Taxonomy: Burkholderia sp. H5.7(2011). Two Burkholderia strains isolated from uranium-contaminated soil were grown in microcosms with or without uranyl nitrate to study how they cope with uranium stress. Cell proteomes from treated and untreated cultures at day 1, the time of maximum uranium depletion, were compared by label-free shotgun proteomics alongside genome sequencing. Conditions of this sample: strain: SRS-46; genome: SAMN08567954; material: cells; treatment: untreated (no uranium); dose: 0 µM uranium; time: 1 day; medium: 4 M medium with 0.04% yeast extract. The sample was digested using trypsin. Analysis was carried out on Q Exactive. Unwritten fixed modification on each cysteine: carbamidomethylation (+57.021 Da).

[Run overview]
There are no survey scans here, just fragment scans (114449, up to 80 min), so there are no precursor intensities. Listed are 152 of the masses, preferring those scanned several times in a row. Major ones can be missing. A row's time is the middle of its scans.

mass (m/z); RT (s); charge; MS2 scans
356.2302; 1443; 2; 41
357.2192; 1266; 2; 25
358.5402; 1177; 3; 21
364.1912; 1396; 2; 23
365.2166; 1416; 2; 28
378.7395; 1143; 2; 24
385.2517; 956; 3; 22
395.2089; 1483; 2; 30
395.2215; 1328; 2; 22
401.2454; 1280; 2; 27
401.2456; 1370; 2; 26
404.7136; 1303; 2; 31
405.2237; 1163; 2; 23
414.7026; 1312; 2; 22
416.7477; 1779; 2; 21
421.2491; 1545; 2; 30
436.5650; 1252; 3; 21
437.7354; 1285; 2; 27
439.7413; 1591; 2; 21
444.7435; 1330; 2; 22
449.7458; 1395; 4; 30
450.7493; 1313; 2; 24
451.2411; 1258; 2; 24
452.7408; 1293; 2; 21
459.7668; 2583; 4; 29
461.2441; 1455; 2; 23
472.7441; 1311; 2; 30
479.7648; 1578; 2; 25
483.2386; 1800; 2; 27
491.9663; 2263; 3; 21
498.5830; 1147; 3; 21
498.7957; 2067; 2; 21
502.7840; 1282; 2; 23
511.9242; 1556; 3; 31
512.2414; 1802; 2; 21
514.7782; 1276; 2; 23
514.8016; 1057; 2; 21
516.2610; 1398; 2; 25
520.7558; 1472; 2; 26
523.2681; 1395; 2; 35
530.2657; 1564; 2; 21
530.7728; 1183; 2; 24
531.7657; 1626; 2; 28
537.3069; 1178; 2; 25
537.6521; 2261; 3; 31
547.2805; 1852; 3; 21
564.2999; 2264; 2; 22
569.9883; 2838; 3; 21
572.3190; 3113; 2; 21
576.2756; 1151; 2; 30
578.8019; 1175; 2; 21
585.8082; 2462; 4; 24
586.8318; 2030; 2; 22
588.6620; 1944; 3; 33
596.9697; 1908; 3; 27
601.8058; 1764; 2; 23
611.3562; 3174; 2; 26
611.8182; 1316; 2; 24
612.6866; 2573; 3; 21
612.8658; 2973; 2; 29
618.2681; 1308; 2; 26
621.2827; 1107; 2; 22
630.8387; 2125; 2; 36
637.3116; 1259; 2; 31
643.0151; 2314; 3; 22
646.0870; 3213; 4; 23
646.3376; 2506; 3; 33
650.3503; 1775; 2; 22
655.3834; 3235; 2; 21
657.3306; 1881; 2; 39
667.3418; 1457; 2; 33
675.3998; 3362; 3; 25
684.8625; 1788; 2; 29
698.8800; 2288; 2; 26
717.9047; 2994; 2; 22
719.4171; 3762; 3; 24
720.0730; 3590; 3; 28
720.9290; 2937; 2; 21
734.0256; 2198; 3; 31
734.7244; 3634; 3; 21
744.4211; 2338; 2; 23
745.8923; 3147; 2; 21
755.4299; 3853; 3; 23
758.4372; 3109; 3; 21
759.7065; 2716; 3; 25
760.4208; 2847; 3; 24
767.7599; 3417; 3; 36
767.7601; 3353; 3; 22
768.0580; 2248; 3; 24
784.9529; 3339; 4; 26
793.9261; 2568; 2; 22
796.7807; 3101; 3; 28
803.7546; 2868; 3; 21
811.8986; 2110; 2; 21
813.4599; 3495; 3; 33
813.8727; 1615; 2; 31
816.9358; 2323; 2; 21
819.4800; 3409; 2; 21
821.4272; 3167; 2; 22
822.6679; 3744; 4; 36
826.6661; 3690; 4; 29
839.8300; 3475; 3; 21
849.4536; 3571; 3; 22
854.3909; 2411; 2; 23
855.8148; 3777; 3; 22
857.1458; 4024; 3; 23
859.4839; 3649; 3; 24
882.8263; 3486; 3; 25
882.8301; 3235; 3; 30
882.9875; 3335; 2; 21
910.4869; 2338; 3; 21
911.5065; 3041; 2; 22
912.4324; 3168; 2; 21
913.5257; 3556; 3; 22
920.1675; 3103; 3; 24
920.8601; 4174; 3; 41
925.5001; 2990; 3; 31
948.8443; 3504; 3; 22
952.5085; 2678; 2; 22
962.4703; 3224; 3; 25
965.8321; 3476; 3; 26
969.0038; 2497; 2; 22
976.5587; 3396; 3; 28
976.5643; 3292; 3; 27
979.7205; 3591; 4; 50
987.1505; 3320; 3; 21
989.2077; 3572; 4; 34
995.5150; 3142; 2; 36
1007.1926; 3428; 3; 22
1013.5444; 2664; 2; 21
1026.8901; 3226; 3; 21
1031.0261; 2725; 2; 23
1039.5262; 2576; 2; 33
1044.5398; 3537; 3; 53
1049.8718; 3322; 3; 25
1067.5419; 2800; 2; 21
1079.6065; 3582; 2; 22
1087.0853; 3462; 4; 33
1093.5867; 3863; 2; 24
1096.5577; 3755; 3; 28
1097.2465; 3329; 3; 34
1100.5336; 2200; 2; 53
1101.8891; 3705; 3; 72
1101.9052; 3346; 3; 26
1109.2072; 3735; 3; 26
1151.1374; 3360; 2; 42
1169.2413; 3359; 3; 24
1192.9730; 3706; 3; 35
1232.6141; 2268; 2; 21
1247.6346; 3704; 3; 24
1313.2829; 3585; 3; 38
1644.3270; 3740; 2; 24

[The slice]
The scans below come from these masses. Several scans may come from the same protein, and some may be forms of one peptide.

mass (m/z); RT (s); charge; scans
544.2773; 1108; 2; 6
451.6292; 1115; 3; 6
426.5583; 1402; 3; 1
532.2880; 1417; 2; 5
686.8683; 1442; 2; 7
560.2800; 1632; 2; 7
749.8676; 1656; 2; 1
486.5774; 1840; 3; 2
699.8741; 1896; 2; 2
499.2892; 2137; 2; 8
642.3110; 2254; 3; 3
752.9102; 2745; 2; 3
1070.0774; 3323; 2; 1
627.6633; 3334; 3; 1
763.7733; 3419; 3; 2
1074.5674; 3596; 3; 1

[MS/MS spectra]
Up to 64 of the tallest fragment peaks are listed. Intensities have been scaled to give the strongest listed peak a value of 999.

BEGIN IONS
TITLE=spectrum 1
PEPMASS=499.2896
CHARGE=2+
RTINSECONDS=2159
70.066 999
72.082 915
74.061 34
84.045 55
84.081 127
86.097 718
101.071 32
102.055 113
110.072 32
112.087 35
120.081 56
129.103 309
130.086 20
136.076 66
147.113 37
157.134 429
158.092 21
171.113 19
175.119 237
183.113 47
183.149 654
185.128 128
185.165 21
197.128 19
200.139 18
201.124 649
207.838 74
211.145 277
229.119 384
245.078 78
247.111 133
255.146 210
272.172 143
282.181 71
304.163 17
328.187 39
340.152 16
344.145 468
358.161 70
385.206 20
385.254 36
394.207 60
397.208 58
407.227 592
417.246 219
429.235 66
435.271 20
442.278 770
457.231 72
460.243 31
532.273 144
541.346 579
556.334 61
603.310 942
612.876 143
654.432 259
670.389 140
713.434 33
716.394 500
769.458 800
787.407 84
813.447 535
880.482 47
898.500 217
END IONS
Peaks accounted for: y1+ (175.12) | y2+ (304.16) | y3+ (417.25) | y4+ (532.27) | y5+ (603.31) | y6+ (716.39) | y7+ (813.45) | y7++ (407.23) | b2+ (185.13) | b3+ (282.18) | y1-NH3+ (158.09) | a2+ (157.13) | int(DIE-H2O) (340.15) | int(DIE) (358.16) | int(PLAD) (397.21) | immonium P (70.07) | immonium E-H2O (84.05) | immonium L/I (86.10) | immonium E (102.06) | immonium R-NH3 (112.09)
Candidate peptides:
* ALPLADIER (99%)
Source protein: Histidinol-phosphate aminotransferase (hisC, A0A104AWM6, Burkholderia cepacia)

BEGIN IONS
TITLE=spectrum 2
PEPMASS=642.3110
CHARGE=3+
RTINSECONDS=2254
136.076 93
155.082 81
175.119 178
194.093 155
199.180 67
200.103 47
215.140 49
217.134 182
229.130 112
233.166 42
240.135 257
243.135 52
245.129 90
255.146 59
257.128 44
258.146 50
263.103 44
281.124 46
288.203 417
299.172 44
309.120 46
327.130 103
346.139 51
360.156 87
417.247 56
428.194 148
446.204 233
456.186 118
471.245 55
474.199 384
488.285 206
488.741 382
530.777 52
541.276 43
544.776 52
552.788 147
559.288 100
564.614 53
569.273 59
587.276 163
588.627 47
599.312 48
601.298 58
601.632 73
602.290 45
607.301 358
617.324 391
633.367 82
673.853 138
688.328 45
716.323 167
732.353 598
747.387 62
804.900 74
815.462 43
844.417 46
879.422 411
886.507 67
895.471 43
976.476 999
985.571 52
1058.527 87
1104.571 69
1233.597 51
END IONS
Peaks accounted for: no assignments
Candidate peptides: unknown

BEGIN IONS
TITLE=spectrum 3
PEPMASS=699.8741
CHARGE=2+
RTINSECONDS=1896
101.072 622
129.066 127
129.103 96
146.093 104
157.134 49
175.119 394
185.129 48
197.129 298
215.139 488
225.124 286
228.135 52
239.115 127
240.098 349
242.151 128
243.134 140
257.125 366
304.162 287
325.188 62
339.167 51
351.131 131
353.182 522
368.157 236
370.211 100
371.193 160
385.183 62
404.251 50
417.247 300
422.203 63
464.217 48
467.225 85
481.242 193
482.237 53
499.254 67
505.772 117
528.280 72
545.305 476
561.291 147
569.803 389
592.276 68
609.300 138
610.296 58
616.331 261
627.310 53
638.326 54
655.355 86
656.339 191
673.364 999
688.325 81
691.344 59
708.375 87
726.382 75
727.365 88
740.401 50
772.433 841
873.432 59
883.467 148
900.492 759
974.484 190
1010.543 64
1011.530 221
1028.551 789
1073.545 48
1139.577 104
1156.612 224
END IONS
Peaks accounted for: y1+ (175.12) | y2+ (304.16) | y3+ (417.25) | y4+ (545.31) | y5+ (673.36) | y6+ (772.43) | y7+ (900.49) | y8+ (1028.55) | y9+ (1156.61) | b2+ (243.13) | b3+ (371.19) | b4+ (499.25) | b5+ (627.31) | b6+ (726.38) | y4-NH3+ (528.28) | y5-H2O+ (655.36) | y5-NH3+ (656.34) | y7-NH3+ (883.47) | y8-H2O+ (1010.54) | y8-NH3+ (1011.53) | y8-H2O++ (505.77) | y9-NH3+ (1139.58) | y9-H2O++ (569.80) | b2-H2O+ (225.12) | b3-H2O+ (353.18) | b4-H2O+ (481.24) | b5-H2O+ (609.30) | b6-H2O+ (708.38) | a2+ (215.14) | int(QV) (228.14) | int(LQ) (242.15) | int(QQ) (257.13) | int(LQQ) (370.21) | int(QQQ) (385.18) | immonium Q (101.07)
Candidate peptides:
* ELQQQVQQLER (99%)
Source protein: DUF2968 domain-containing protein (BW685_28550, A0A1R1J4S8, Burkholderia ubonensis)
Looks chimeric with: LAPSAAQTGTQVTEQPDGSLK (3+), giving b2+ (185.13) | y4+ (404.25) | y6+ (616.33) | b8+ (740.40) | y8+ (873.43) | y9+ (974.48) | y10+ (1073.55)

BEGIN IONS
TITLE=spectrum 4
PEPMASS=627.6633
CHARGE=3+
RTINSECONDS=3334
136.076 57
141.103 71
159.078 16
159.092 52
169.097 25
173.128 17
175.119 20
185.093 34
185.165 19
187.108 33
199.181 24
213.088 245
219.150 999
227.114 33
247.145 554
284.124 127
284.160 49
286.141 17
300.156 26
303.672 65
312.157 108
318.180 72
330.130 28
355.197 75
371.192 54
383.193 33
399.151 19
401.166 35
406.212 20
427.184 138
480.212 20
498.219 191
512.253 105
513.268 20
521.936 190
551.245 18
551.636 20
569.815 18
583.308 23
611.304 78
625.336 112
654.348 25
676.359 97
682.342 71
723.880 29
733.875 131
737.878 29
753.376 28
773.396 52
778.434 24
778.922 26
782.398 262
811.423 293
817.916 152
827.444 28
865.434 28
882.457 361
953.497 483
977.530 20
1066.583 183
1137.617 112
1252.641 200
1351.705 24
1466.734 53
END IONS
Peaks accounted for: y2+ (227.11) | y4+ (512.25) | y5+ (625.34) | y6+ (811.42) | y6++ (406.21) | y7+ (882.46) | y8+ (953.50) | y9+ (1066.58) | y10+ (1137.62) | y11+ (1252.64) | y12+ (1351.71) | y12++ (676.36) | y13+ (1466.73) | y13++ (733.88) | y14++ (782.40) | y14+++ (521.94) | y15++ (817.92) | b2+ (247.15) | b3+ (318.18) | y7-NH3+ (865.43) | y14-H2O++ (773.40) | a2+ (219.15) | int(AP-CO) (141.10) | int(AP) (169.10) | int(PD-CO) (185.09) | int(PD) (213.09) | int(APD) (284.12) | int(VDA) (286.14) | int(DAL) (300.16) | int(PDV) (312.16) | int(DVD) (330.13) | int(DALA) (371.19) | int(VAPD) (383.19) | int(DVDA) (401.17) | int(PDVD) (427.18) | int(PDVDA) (498.22) | int(PDVDAL) (611.30) | immonium W (159.09)
Candidate peptides:
* FVAPDVDALAAWLREHA (99%)
Source protein: HAD family hydrolase (C5615_11450, A0A2S8IVW4, Burkholderia cepacia)

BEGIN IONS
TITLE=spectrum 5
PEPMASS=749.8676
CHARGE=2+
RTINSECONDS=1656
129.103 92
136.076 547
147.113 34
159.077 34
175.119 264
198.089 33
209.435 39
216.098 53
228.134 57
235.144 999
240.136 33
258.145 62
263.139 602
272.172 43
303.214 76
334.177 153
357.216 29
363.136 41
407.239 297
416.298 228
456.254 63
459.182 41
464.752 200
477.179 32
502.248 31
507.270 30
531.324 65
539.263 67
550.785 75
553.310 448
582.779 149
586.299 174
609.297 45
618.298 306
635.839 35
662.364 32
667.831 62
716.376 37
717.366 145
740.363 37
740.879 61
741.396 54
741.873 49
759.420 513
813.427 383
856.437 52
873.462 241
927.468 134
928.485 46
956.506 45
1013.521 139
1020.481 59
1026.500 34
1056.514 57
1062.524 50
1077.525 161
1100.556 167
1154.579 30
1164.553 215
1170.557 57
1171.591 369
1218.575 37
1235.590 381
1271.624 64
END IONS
Peaks accounted for: y1+ (175.12) | y2+ (272.17) | y4+ (456.25) | y5+ (553.31) | y6+ (716.38) | y7+ (813.43) | y8+ (927.47) | y9+ (1056.51) | y10+ (1170.56) | b2+ (228.13) | int(NTNE) (459.18) | immonium Y (136.08)
Candidate peptides:
* LNTNENPYPPSPR (99%)
Source protein: Histidinol-phosphate aminotransferase (hisC, A0A104AWM6, Burkholderia cepacia)
Looks chimeric with: YVASGM(+15.99)NPMDLKR (2+), giving b2+ (263.14) | y2+ (303.21) | b3+ (334.18) | y3+ (416.30) | y4+ (531.32) | y5+ (662.36) | y6+ (759.42) | y7+ (873.46) | y9+ (1077.53) | y10+ (1164.55) | y11+ (1235.59)

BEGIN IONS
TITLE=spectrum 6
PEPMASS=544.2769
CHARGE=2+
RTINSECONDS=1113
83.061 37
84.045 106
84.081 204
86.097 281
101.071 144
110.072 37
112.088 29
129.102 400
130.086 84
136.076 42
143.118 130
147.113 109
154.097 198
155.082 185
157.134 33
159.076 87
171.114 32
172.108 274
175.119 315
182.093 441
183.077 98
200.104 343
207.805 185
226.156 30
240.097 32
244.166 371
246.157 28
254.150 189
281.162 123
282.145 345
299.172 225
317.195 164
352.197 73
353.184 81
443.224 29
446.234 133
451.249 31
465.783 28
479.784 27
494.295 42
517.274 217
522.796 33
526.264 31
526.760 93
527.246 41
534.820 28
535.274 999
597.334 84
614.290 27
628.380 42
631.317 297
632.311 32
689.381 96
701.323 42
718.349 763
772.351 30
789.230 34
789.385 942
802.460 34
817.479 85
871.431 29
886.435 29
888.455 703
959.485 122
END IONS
Peaks accounted for: y1+ (175.12) | y2+ (246.16) | y3+ (317.20) | y4+ (446.23) | y5+ (517.27) | y6+ (631.32) | y7+ (718.35) | y8+ (789.39) | y9+ (888.46) | y10+ (959.49) | b2+ (200.10) | b3+ (299.17) | y6-NH3+ (614.29) | y7-NH3+ (701.32) | y9-NH3+ (871.43) | b2-H2O+ (182.09) | b2-NH3+ (183.08) | b3-H2O+ (281.16) | b3-NH3+ (282.15) | b4-H2O+ (352.20) | b4-NH3+ (353.18) | a1+ (101.07) | a2+ (172.11) | precursor-H2O++ (535.27) | int(AV-CO) (143.12) | int(AS) (159.08) | int(AV) (171.11) | immonium E-H2O (84.05) | immonium R-NH3 (112.09)
Candidate peptides:
* QAVASNAEAAR (99%)
Source protein: Bifunctional chorismate mutase/prephenate dehydratase (C5615_20725, A0A2S8IN85, Burkholderia cepacia)

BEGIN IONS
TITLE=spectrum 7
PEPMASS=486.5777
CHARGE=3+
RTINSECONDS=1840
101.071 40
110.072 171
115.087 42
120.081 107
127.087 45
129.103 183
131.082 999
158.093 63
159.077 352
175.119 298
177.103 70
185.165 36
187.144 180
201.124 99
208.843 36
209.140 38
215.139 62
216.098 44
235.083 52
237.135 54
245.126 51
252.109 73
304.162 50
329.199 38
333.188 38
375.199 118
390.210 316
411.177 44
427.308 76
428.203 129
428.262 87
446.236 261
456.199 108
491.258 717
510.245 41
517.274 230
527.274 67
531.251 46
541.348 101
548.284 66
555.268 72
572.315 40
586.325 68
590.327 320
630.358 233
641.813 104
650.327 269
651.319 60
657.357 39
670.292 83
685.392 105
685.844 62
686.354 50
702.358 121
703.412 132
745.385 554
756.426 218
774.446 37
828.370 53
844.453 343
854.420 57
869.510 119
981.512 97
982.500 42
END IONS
Peaks accounted for: y1+ (175.12) | y2+ (304.16) | y3+ (375.20) | y4+ (446.24) | y5+ (517.27) | y6+ (630.36) | y7+ (745.39) | y8+ (844.45) | y9+ (981.51) | y9++ (491.26) | y10++ (548.28) | y12++ (650.33) | y13++ (685.84) | b2+ (159.08) | b3+ (216.10) | b8+ (828.37) | y1-NH3+ (158.09) | y12-NH3++ (641.81) | a2+ (131.08) | int(HV-CO) (209.14) | int(HV) (237.14) | int(NH) (252.11) | int(GFNH) (456.20) | immonium H (110.07) | immonium F (120.08)
Candidate peptides:
* SAGFNHVDLAAAER (99%)
Source protein: Hydroxyacid dehydrogenase (WL29_26795, A0A105A2V0, Burkholderia ubonensis)

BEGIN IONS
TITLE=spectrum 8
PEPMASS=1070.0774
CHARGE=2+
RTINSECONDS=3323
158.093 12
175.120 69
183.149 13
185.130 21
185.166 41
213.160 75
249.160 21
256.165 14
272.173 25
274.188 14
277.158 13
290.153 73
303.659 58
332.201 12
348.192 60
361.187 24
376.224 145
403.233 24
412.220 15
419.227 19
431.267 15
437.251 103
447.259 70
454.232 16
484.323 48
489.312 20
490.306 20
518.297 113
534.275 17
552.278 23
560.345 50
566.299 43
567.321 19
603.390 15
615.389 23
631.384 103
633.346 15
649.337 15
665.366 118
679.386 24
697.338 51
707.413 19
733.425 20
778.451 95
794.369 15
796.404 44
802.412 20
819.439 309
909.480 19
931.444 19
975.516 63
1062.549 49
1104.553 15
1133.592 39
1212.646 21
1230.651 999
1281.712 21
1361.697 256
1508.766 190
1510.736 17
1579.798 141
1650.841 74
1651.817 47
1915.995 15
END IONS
Peaks accounted for: y1+ (175.12) | y2+ (274.19) | y3+ (437.25) | y4+ (552.28) | y5+ (665.37) | y7+ (819.44) | y9+ (975.52) | y10+ (1062.55) | y11+ (1133.59) | y12+ (1230.65) | y13+ (1361.70) | y14+ (1508.77) | y15+ (1579.80) | y16+ (1650.84) | b2+ (213.16) | b3+ (376.22) | b4+ (489.31) | b5+ (560.35) | b6+ (631.38) | b7+ (778.45) | y1-NH3+ (158.09) | y4-H2O+ (534.28) | y7-NH3+ (802.41) | y12-H2O+ (1212.65) | a2+ (185.17) | a6+ (603.39) | int(LA) (185.13) | int(YL-CO) (249.16) | int(LAA) (256.17) | int(YL) (277.16) | int(AAF) (290.15) | int(YLA) (348.19) | int(LAAF) (403.23) | int(PASGV) (412.22) | int(YLAA) (419.23) | int(VYLA) (447.26)
Candidate peptides:
* IVYLAAFMPASGVPGLDYVR (90%)
* LVYLAAFMPASGVPGLDYVR (10%)
Source protein: Alpha/beta hydrolase (WT26_34955, A0A1B4Q3Z7, Burkholderia cepacia)

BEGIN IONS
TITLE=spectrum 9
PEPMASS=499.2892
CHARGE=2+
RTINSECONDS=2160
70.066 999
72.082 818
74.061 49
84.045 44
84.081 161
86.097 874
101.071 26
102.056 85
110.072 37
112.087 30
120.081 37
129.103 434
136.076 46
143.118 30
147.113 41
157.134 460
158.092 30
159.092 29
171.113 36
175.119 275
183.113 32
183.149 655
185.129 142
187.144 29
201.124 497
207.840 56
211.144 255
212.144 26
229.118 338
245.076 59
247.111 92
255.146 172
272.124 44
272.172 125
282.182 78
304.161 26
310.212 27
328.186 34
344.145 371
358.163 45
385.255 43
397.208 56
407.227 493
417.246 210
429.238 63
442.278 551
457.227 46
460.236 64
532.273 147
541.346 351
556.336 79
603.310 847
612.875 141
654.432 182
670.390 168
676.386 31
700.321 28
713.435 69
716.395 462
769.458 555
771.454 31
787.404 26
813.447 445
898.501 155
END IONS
Same precursor as scan 1 and at about the same time. Shared peaks include scan 1's y1+, y2+, y3+, y4+, y5+, y6+, y7+ and y7++.
Peaks accounted for: y1+ (175.12) | y2+ (304.16) | y3+ (417.25) | y4+ (532.27) | y5+ (603.31) | y6+ (716.40) | y7+ (813.45) | y7++ (407.23) | b2+ (185.13) | b3+ (282.18) | y1-NH3+ (158.09) | a2+ (157.13) | int(LP-CO) (183.15) | int(DI-CO) (201.12) | int(LP) (211.14) | int(DI) (229.12) | int(DIE) (358.16) | int(PLAD) (397.21) | immonium P (70.07) | immonium E-H2O (84.05) | immonium L/I (86.10) | immonium E (102.06) | immonium R-NH3 (112.09)
Candidate peptides:
* ALPLADIER (99%)
Source protein: Histidinol-phosphate aminotransferase (hisC, A0A104AWM6, Burkholderia cepacia)

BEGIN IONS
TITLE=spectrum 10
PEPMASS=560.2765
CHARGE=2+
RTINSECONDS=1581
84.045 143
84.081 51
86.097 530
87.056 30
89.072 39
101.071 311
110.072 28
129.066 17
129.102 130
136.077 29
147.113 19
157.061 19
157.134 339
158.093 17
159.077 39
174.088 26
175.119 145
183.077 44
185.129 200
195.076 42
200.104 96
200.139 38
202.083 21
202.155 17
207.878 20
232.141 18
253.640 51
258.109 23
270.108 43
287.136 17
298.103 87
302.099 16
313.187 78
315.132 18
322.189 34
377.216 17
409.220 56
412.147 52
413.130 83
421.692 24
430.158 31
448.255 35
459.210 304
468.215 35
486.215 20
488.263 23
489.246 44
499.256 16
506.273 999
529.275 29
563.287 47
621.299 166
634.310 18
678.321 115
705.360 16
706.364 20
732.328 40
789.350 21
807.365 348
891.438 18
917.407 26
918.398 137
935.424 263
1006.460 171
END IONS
Peaks accounted for: y1+ (175.12) | y2+ (322.19) | y3+ (409.22) | y4+ (506.27) | y6+ (705.36) | y8+ (891.44) | y9+ (1006.46) | b5+ (486.22) | y1-NH3+ (158.09) | y4-H2O+ (488.26) | y4-NH3+ (489.25) | b5-H2O+ (468.22) | int(ADA) (258.11) | int(DAD) (302.10) | int(DAQ) (315.13) | immonium Q-NH3 (84.05) | immonium L/I (86.10) | immonium Q (101.07)
Candidate peptides:
* LDADAQPSFR (98%)
Source protein: Uncharacterized protein (WJ35_28160, A0A119URY4, Burkholderia ubonensis)

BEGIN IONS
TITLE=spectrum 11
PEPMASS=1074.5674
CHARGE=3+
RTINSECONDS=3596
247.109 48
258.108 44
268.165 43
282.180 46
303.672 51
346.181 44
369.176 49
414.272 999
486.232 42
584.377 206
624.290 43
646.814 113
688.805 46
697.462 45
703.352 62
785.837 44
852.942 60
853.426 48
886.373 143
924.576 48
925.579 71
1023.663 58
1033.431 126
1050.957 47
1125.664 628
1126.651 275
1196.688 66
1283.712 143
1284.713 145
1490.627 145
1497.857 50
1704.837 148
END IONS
Peaks accounted for: no assignments
Candidate peptides: unassigned

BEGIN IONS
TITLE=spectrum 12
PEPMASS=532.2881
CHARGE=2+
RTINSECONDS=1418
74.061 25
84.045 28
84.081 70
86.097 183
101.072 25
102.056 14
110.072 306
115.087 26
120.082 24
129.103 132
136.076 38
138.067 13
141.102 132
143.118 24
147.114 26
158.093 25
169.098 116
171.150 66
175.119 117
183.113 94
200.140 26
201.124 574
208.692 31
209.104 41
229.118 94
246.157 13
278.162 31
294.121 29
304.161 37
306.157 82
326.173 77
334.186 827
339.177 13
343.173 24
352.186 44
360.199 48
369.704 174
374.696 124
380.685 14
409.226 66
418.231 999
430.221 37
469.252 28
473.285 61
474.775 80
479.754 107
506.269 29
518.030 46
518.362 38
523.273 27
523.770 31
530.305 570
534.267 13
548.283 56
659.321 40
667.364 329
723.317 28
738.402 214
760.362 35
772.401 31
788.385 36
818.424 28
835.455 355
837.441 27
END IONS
Peaks accounted for: y1+ (175.12) | y2+ (246.16) | y3+ (360.20) | y4+ (473.29) | y5+ (530.31) | y6+ (667.36) | y6++ (334.19) | y7+ (738.40) | y7++ (369.70) | y8+ (835.46) | y8++ (418.23) | y9++ (474.78) | b2+ (229.12) | b3+ (326.17) | b5+ (534.27) | b8+ (818.42) | y1-NH3+ (158.09) | y3-NH3+ (343.17) | a2+ (201.12) | a5+ (506.27) | precursor-NH3++ (523.77) | int(PA-CO) (141.10) | int(PA) (169.10) | int(AH) (209.10) | int(PAH) (306.16) | immonium L/I (86.10) | immonium H (110.07)
Candidate peptides:
* DLPAHGINAR (99%)
Source protein: Alpha/beta hydrolase (WT26_34955, A0A1B4Q3Z7, Burkholderia cepacia)

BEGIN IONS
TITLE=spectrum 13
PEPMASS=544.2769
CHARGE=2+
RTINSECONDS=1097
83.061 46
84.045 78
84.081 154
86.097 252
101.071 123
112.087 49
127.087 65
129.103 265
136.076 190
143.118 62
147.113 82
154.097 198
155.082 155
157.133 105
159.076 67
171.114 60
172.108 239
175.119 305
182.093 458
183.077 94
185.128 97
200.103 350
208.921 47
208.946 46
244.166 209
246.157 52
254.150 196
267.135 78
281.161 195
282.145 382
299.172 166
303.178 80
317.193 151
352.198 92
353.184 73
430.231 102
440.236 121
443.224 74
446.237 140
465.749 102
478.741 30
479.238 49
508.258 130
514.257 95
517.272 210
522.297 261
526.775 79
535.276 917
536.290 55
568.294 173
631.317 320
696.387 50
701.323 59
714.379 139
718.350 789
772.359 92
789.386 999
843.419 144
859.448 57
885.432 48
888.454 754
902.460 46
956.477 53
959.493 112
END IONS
Same precursor as scan 6 and at about the same time. Recurring here: scan 6's y3+, y4+, y5+, y6+, y7+, y8+, y9+ and y10+.
Peaks accounted for: y1+ (175.12) | y2+ (246.16) | y3+ (317.19) | y4+ (446.24) | y5+ (517.27) | y6+ (631.32) | y7+ (718.35) | y8+ (789.39) | y9+ (888.45) | y10+ (959.49) | b2+ (200.10) | b3+ (299.17) | y7-NH3+ (701.32) | y8-NH3+ (772.36) | b2-H2O+ (182.09) | b2-NH3+ (183.08) | b3-H2O+ (281.16) | b3-NH3+ (282.15) | b4-H2O+ (352.20) | b4-NH3+ (353.18) | a1+ (101.07) | a2+ (172.11) | precursor-H2O++ (535.28) | int(AV-CO) (143.12) | int(AS) (159.08) | int(AV) (171.11) | immonium E-H2O (84.05) | immonium R-NH3 (112.09)
Candidate peptides:
* QAVASNAEAAR (99%)
Source protein: Bifunctional chorismate mutase/prephenate dehydratase (C5615_20725, A0A2S8IN85, Burkholderia cepacia)

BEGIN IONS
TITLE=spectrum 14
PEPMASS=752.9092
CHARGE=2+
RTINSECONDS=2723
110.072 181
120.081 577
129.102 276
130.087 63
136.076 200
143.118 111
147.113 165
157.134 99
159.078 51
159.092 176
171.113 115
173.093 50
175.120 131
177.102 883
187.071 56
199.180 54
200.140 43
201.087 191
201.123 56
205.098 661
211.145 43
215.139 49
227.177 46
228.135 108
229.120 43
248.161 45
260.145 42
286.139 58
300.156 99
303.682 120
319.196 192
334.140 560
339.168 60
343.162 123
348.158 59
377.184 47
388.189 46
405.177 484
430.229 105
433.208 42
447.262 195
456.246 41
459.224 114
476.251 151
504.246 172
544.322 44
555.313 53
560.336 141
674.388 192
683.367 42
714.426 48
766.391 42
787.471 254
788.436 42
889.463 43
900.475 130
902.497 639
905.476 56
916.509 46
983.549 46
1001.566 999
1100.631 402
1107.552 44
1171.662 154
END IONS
Peaks accounted for: y1+ (147.11) | y2+ (248.16) | y3+ (319.20) | y4+ (447.26) | y5+ (560.34) | y6+ (674.39) | y7+ (787.47) | y8+ (902.50) | y9+ (1001.57) | y10+ (1100.63) | y11+ (1171.66) | b2+ (205.10) | b3+ (334.14) | b4+ (405.18) | b5+ (504.25) | y1-H2O+ (129.10) | y1-NH3+ (130.09) | y4-NH3+ (430.23) | y9-H2O+ (983.55) | a2+ (177.10) | a4+ (377.18) | a5+ (476.25) | int(AV-CO) (143.12) | int(AV) (171.11) | int(AT) (173.09) | int(LN-CO) (200.14) | int(EA) (201.09) | int(DL-CO) (201.12) | int(LN) (228.14) | int(DL) (229.12) | int(EAV) (300.16) | int(DLN) (343.16) | int(FEA) (348.16) | int(DLNL) (456.25) | immonium F (120.08)
Candidate peptides:
* GFEAVVDLNLQATK (99%)
Source protein: Phasin (WT26_18335, A0A1B4PV64, Burkholderia cepacia)

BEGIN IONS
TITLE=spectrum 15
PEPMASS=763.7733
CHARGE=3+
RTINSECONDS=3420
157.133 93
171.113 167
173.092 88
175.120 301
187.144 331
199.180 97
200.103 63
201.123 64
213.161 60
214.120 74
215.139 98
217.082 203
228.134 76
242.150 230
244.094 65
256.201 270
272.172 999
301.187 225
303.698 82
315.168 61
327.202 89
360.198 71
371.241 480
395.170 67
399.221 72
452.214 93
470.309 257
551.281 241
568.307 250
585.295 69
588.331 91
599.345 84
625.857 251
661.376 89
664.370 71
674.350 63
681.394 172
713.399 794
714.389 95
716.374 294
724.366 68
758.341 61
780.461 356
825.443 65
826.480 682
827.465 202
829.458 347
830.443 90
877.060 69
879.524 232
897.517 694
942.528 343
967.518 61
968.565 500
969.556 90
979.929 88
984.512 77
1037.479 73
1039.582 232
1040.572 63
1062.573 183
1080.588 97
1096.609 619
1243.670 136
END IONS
Peaks accounted for: y1+ (175.12) | y2+ (272.17) | y3+ (371.24) | y4+ (470.31) | y5+ (599.35) | y6+ (713.40) | y7+ (826.48) | y8+ (897.52) | y9+ (968.57) | y10+ (1039.58) | y11+ (1096.61) | b6+ (568.31) | b7+ (681.39) | b8+ (780.46) | b9+ (879.52) | b12+ (1080.59) | b5-NH3+ (452.21) | b6-NH3+ (551.28) | b7-NH3+ (664.37) | b12-H2O+ (1062.57) | a3+ (214.12) | int(LG) (171.11) | int(GAA) (200.10) | int(SL) (201.12) | int(VL) (213.16) | int(LN) (228.13) | int(LGA) (242.15) | int(NE) (244.09) | int(GGSL) (315.17) | int(LNV) (327.20)
Candidate peptides:
* SGPLNVLVVGGSLGAAALNEVVPR (99%)
Source protein: UDP-N-acetylglucosamine--N-acetylmuramyl-(pentapeptide) pyrophosphoryl-undecaprenol N-acetylglucosamine transferase (murG, A0AAU8U8S8, Burkholderia ubonensis)

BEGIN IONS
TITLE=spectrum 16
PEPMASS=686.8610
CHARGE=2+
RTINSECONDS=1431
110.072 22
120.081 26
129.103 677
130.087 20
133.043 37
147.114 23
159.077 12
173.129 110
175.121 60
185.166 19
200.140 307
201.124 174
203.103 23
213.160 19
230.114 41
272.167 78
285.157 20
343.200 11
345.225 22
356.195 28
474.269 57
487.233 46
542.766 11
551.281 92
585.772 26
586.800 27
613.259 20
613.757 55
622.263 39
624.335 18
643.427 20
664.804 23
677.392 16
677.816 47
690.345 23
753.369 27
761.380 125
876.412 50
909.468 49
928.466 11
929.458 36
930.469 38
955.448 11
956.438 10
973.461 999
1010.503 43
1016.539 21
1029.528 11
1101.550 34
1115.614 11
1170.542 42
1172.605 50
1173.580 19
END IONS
Peaks accounted for: y1+ (175.12) | y3+ (345.23) | y4+ (474.27) | y6+ (690.35) | y7+ (761.38) | y8+ (876.41) | y9+ (973.46) | y9++ (487.23) | y10+ (1101.55) | y10++ (551.28) | y11+ (1172.61) | y11++ (586.80) | b2+ (201.12) | y9-H2O+ (955.45) | y9-NH3+ (956.44) | y10-NH3++ (542.77) | a2+ (173.13) | int(AK) (200.14)
Candidate peptides:
* SLAKPDATDEVAR (99%)
Source protein: UDP-N-acetylglucosamine--N-acetylmuramyl-(pentapeptide) pyrophosphoryl-undecaprenol N-acetylglucosamine transferase (murG, A0AAU8U8S8, Burkholderia ubonensis)

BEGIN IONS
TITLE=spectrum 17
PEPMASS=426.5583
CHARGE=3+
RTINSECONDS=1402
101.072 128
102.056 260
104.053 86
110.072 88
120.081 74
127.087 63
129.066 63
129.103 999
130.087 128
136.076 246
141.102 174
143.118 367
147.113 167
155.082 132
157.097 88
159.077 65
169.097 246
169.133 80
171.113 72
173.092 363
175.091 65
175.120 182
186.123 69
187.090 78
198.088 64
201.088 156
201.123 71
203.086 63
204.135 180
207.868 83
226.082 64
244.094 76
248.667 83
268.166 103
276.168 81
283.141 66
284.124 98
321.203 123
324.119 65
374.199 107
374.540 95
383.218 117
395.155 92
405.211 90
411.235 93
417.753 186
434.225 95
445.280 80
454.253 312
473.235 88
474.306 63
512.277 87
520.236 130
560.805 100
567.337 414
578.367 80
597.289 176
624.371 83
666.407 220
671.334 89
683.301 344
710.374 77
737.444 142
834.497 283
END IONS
Peaks accounted for: y1+ (175.12) | y3+ (383.22) | y4+ (454.25) | y5+ (567.34) | y6+ (666.41) | y7+ (737.44) | y8+ (834.50) | y8++ (417.75) | b2+ (201.09) | a2+ (173.09) | int(PAV) (268.17) | int(DPA) (284.12) | immonium Q (101.07) | immonium E (102.06) | immonium H (110.07)
Candidate peptides:
* AEQDPAVLAHAR (99%)
Source protein: Serine endopeptidase (WT26_27920, A0A1B4Q0J8, Burkholderia cepacia)

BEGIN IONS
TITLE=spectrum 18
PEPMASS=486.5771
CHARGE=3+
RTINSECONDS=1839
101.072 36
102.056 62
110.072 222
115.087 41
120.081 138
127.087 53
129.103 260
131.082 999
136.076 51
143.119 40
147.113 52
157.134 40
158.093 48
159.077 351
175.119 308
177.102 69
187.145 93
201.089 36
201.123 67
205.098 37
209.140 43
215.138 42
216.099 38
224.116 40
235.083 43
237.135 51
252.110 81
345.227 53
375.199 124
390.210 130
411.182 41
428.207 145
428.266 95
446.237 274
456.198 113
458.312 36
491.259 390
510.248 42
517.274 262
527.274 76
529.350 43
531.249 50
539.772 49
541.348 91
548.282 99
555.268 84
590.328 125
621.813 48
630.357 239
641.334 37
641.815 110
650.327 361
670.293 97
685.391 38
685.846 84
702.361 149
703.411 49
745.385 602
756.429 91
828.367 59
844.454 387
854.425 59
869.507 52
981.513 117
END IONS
The same precursor as scan 7 and at about the same time. Shared peaks include scan 7's y6+, y7+, y8+, y9+, y9++, y10++, y12++ and y13++.
Peaks accounted for: y1+ (175.12) | y3+ (375.20) | y4+ (446.24) | y5+ (517.27) | y6+ (630.36) | y7+ (745.39) | y8+ (844.45) | y9+ (981.51) | y9++ (491.26) | y10++ (548.28) | y11++ (621.81) | y12++ (650.33) | y13++ (685.85) | b2+ (159.08) | b3+ (216.10) | b8+ (828.37) | y1-NH3+ (158.09) | y10-NH3++ (539.77) | y12-NH3++ (641.82) | a2+ (131.08) | int(GF-CO) (177.10) | int(AE) (201.09) | int(GF) (205.10) | int(HV-CO) (209.14) | int(NH-CO) (224.12) | int(HV) (237.14) | int(NH) (252.11) | int(GFNH) (456.20) | immonium E (102.06) | immonium H (110.07) | immonium F (120.08)
Candidate peptides:
* SAGFNHVDLAAAER (99%)
Source protein: Hydroxyacid dehydrogenase (WL29_26795, A0A105A2V0, Burkholderia ubonensis)

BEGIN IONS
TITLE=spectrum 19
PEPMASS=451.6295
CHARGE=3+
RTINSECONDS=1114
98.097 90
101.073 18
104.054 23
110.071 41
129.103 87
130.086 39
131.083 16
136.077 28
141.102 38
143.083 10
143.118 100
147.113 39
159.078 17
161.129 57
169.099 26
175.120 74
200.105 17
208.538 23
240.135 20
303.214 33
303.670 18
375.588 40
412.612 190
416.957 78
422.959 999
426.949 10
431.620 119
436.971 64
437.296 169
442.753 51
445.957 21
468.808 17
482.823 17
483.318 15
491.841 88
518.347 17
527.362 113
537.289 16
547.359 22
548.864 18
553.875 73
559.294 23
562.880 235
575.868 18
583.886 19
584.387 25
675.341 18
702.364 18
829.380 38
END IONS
Peaks accounted for: no assignments
Candidate peptides: no confident match

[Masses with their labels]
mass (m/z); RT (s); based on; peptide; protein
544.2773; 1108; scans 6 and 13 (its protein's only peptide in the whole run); QAVASNAEAAR; Bifunctional chorismate mutase/prephenate dehydratase (A0A2S8IN85) (rests on one peptide)
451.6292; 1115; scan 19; unassigned; -
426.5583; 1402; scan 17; AEQDPAVLAHAR; Serine endopeptidase (A0A1B4Q0J8)
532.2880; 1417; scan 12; DLPAHGINAR; Alpha/beta hydrolase (A0A1B4Q3Z7)
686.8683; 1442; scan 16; SLAKPDATDEVAR; murG
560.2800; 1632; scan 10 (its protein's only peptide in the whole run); LDADAQPSFR; Uncharacterized protein (A0A119URY4) (rests on one peptide)
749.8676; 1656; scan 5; LNTNENPYPPSPR; hisC
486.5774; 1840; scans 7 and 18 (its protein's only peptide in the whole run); SAGFNHVDLAAAER; Hydroxyacid dehydrogenase (A0A105A2V0) (rests on one peptide)
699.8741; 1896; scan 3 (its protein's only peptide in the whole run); ELQQQVQQLER; DUF2968 domain-containing protein (A0A1R1J4S8) (rests on one peptide)
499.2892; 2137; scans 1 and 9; ALPLADIER; hisC
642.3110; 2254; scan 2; unassigned; -
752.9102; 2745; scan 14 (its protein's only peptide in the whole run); GFEAVVDLNLQATK; Phasin (A0A1B4PV64) (rests on one peptide)
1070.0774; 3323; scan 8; IVYLAAFMPASGVPGLDYVR; Alpha/beta hydrolase (A0A1B4Q3Z7)
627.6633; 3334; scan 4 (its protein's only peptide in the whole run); FVAPDVDALAAWLREHA; HAD family hydrolase (A0A2S8IVW4) (rests on one peptide)
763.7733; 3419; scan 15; SGPLNVLVVGGSLGAAALNEVVPR; murG
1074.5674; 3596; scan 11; unassigned; -

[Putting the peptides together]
- Scans 1, 5 and 9: 2 peptides of Histidinol-phosphate aminotransferase (hisC, A0A104AWM6, Burkholderia cepacia). These scans cover residues 29-41 and 163-171 of its 355 residues.
- Scans 8 and 12: 2 peptides of Alpha/beta hydrolase (WT26_34955, A0A1B4Q3Z7, Burkholderia cepacia). These scans cover residues 51-60 and 135-154 of its 298 residues.
- Scans 15 and 16: 2 peptides of UDP-N-acetylglucosamine--N-acetylmuramyl-(pentapeptide) pyrophosphoryl-undecaprenol N-acetylglucosamine transferase (murG, A0AAU8U8S8, Burkholderia ubonensis). These scans cover residues 180-203 and 341-353 of its 367 residues.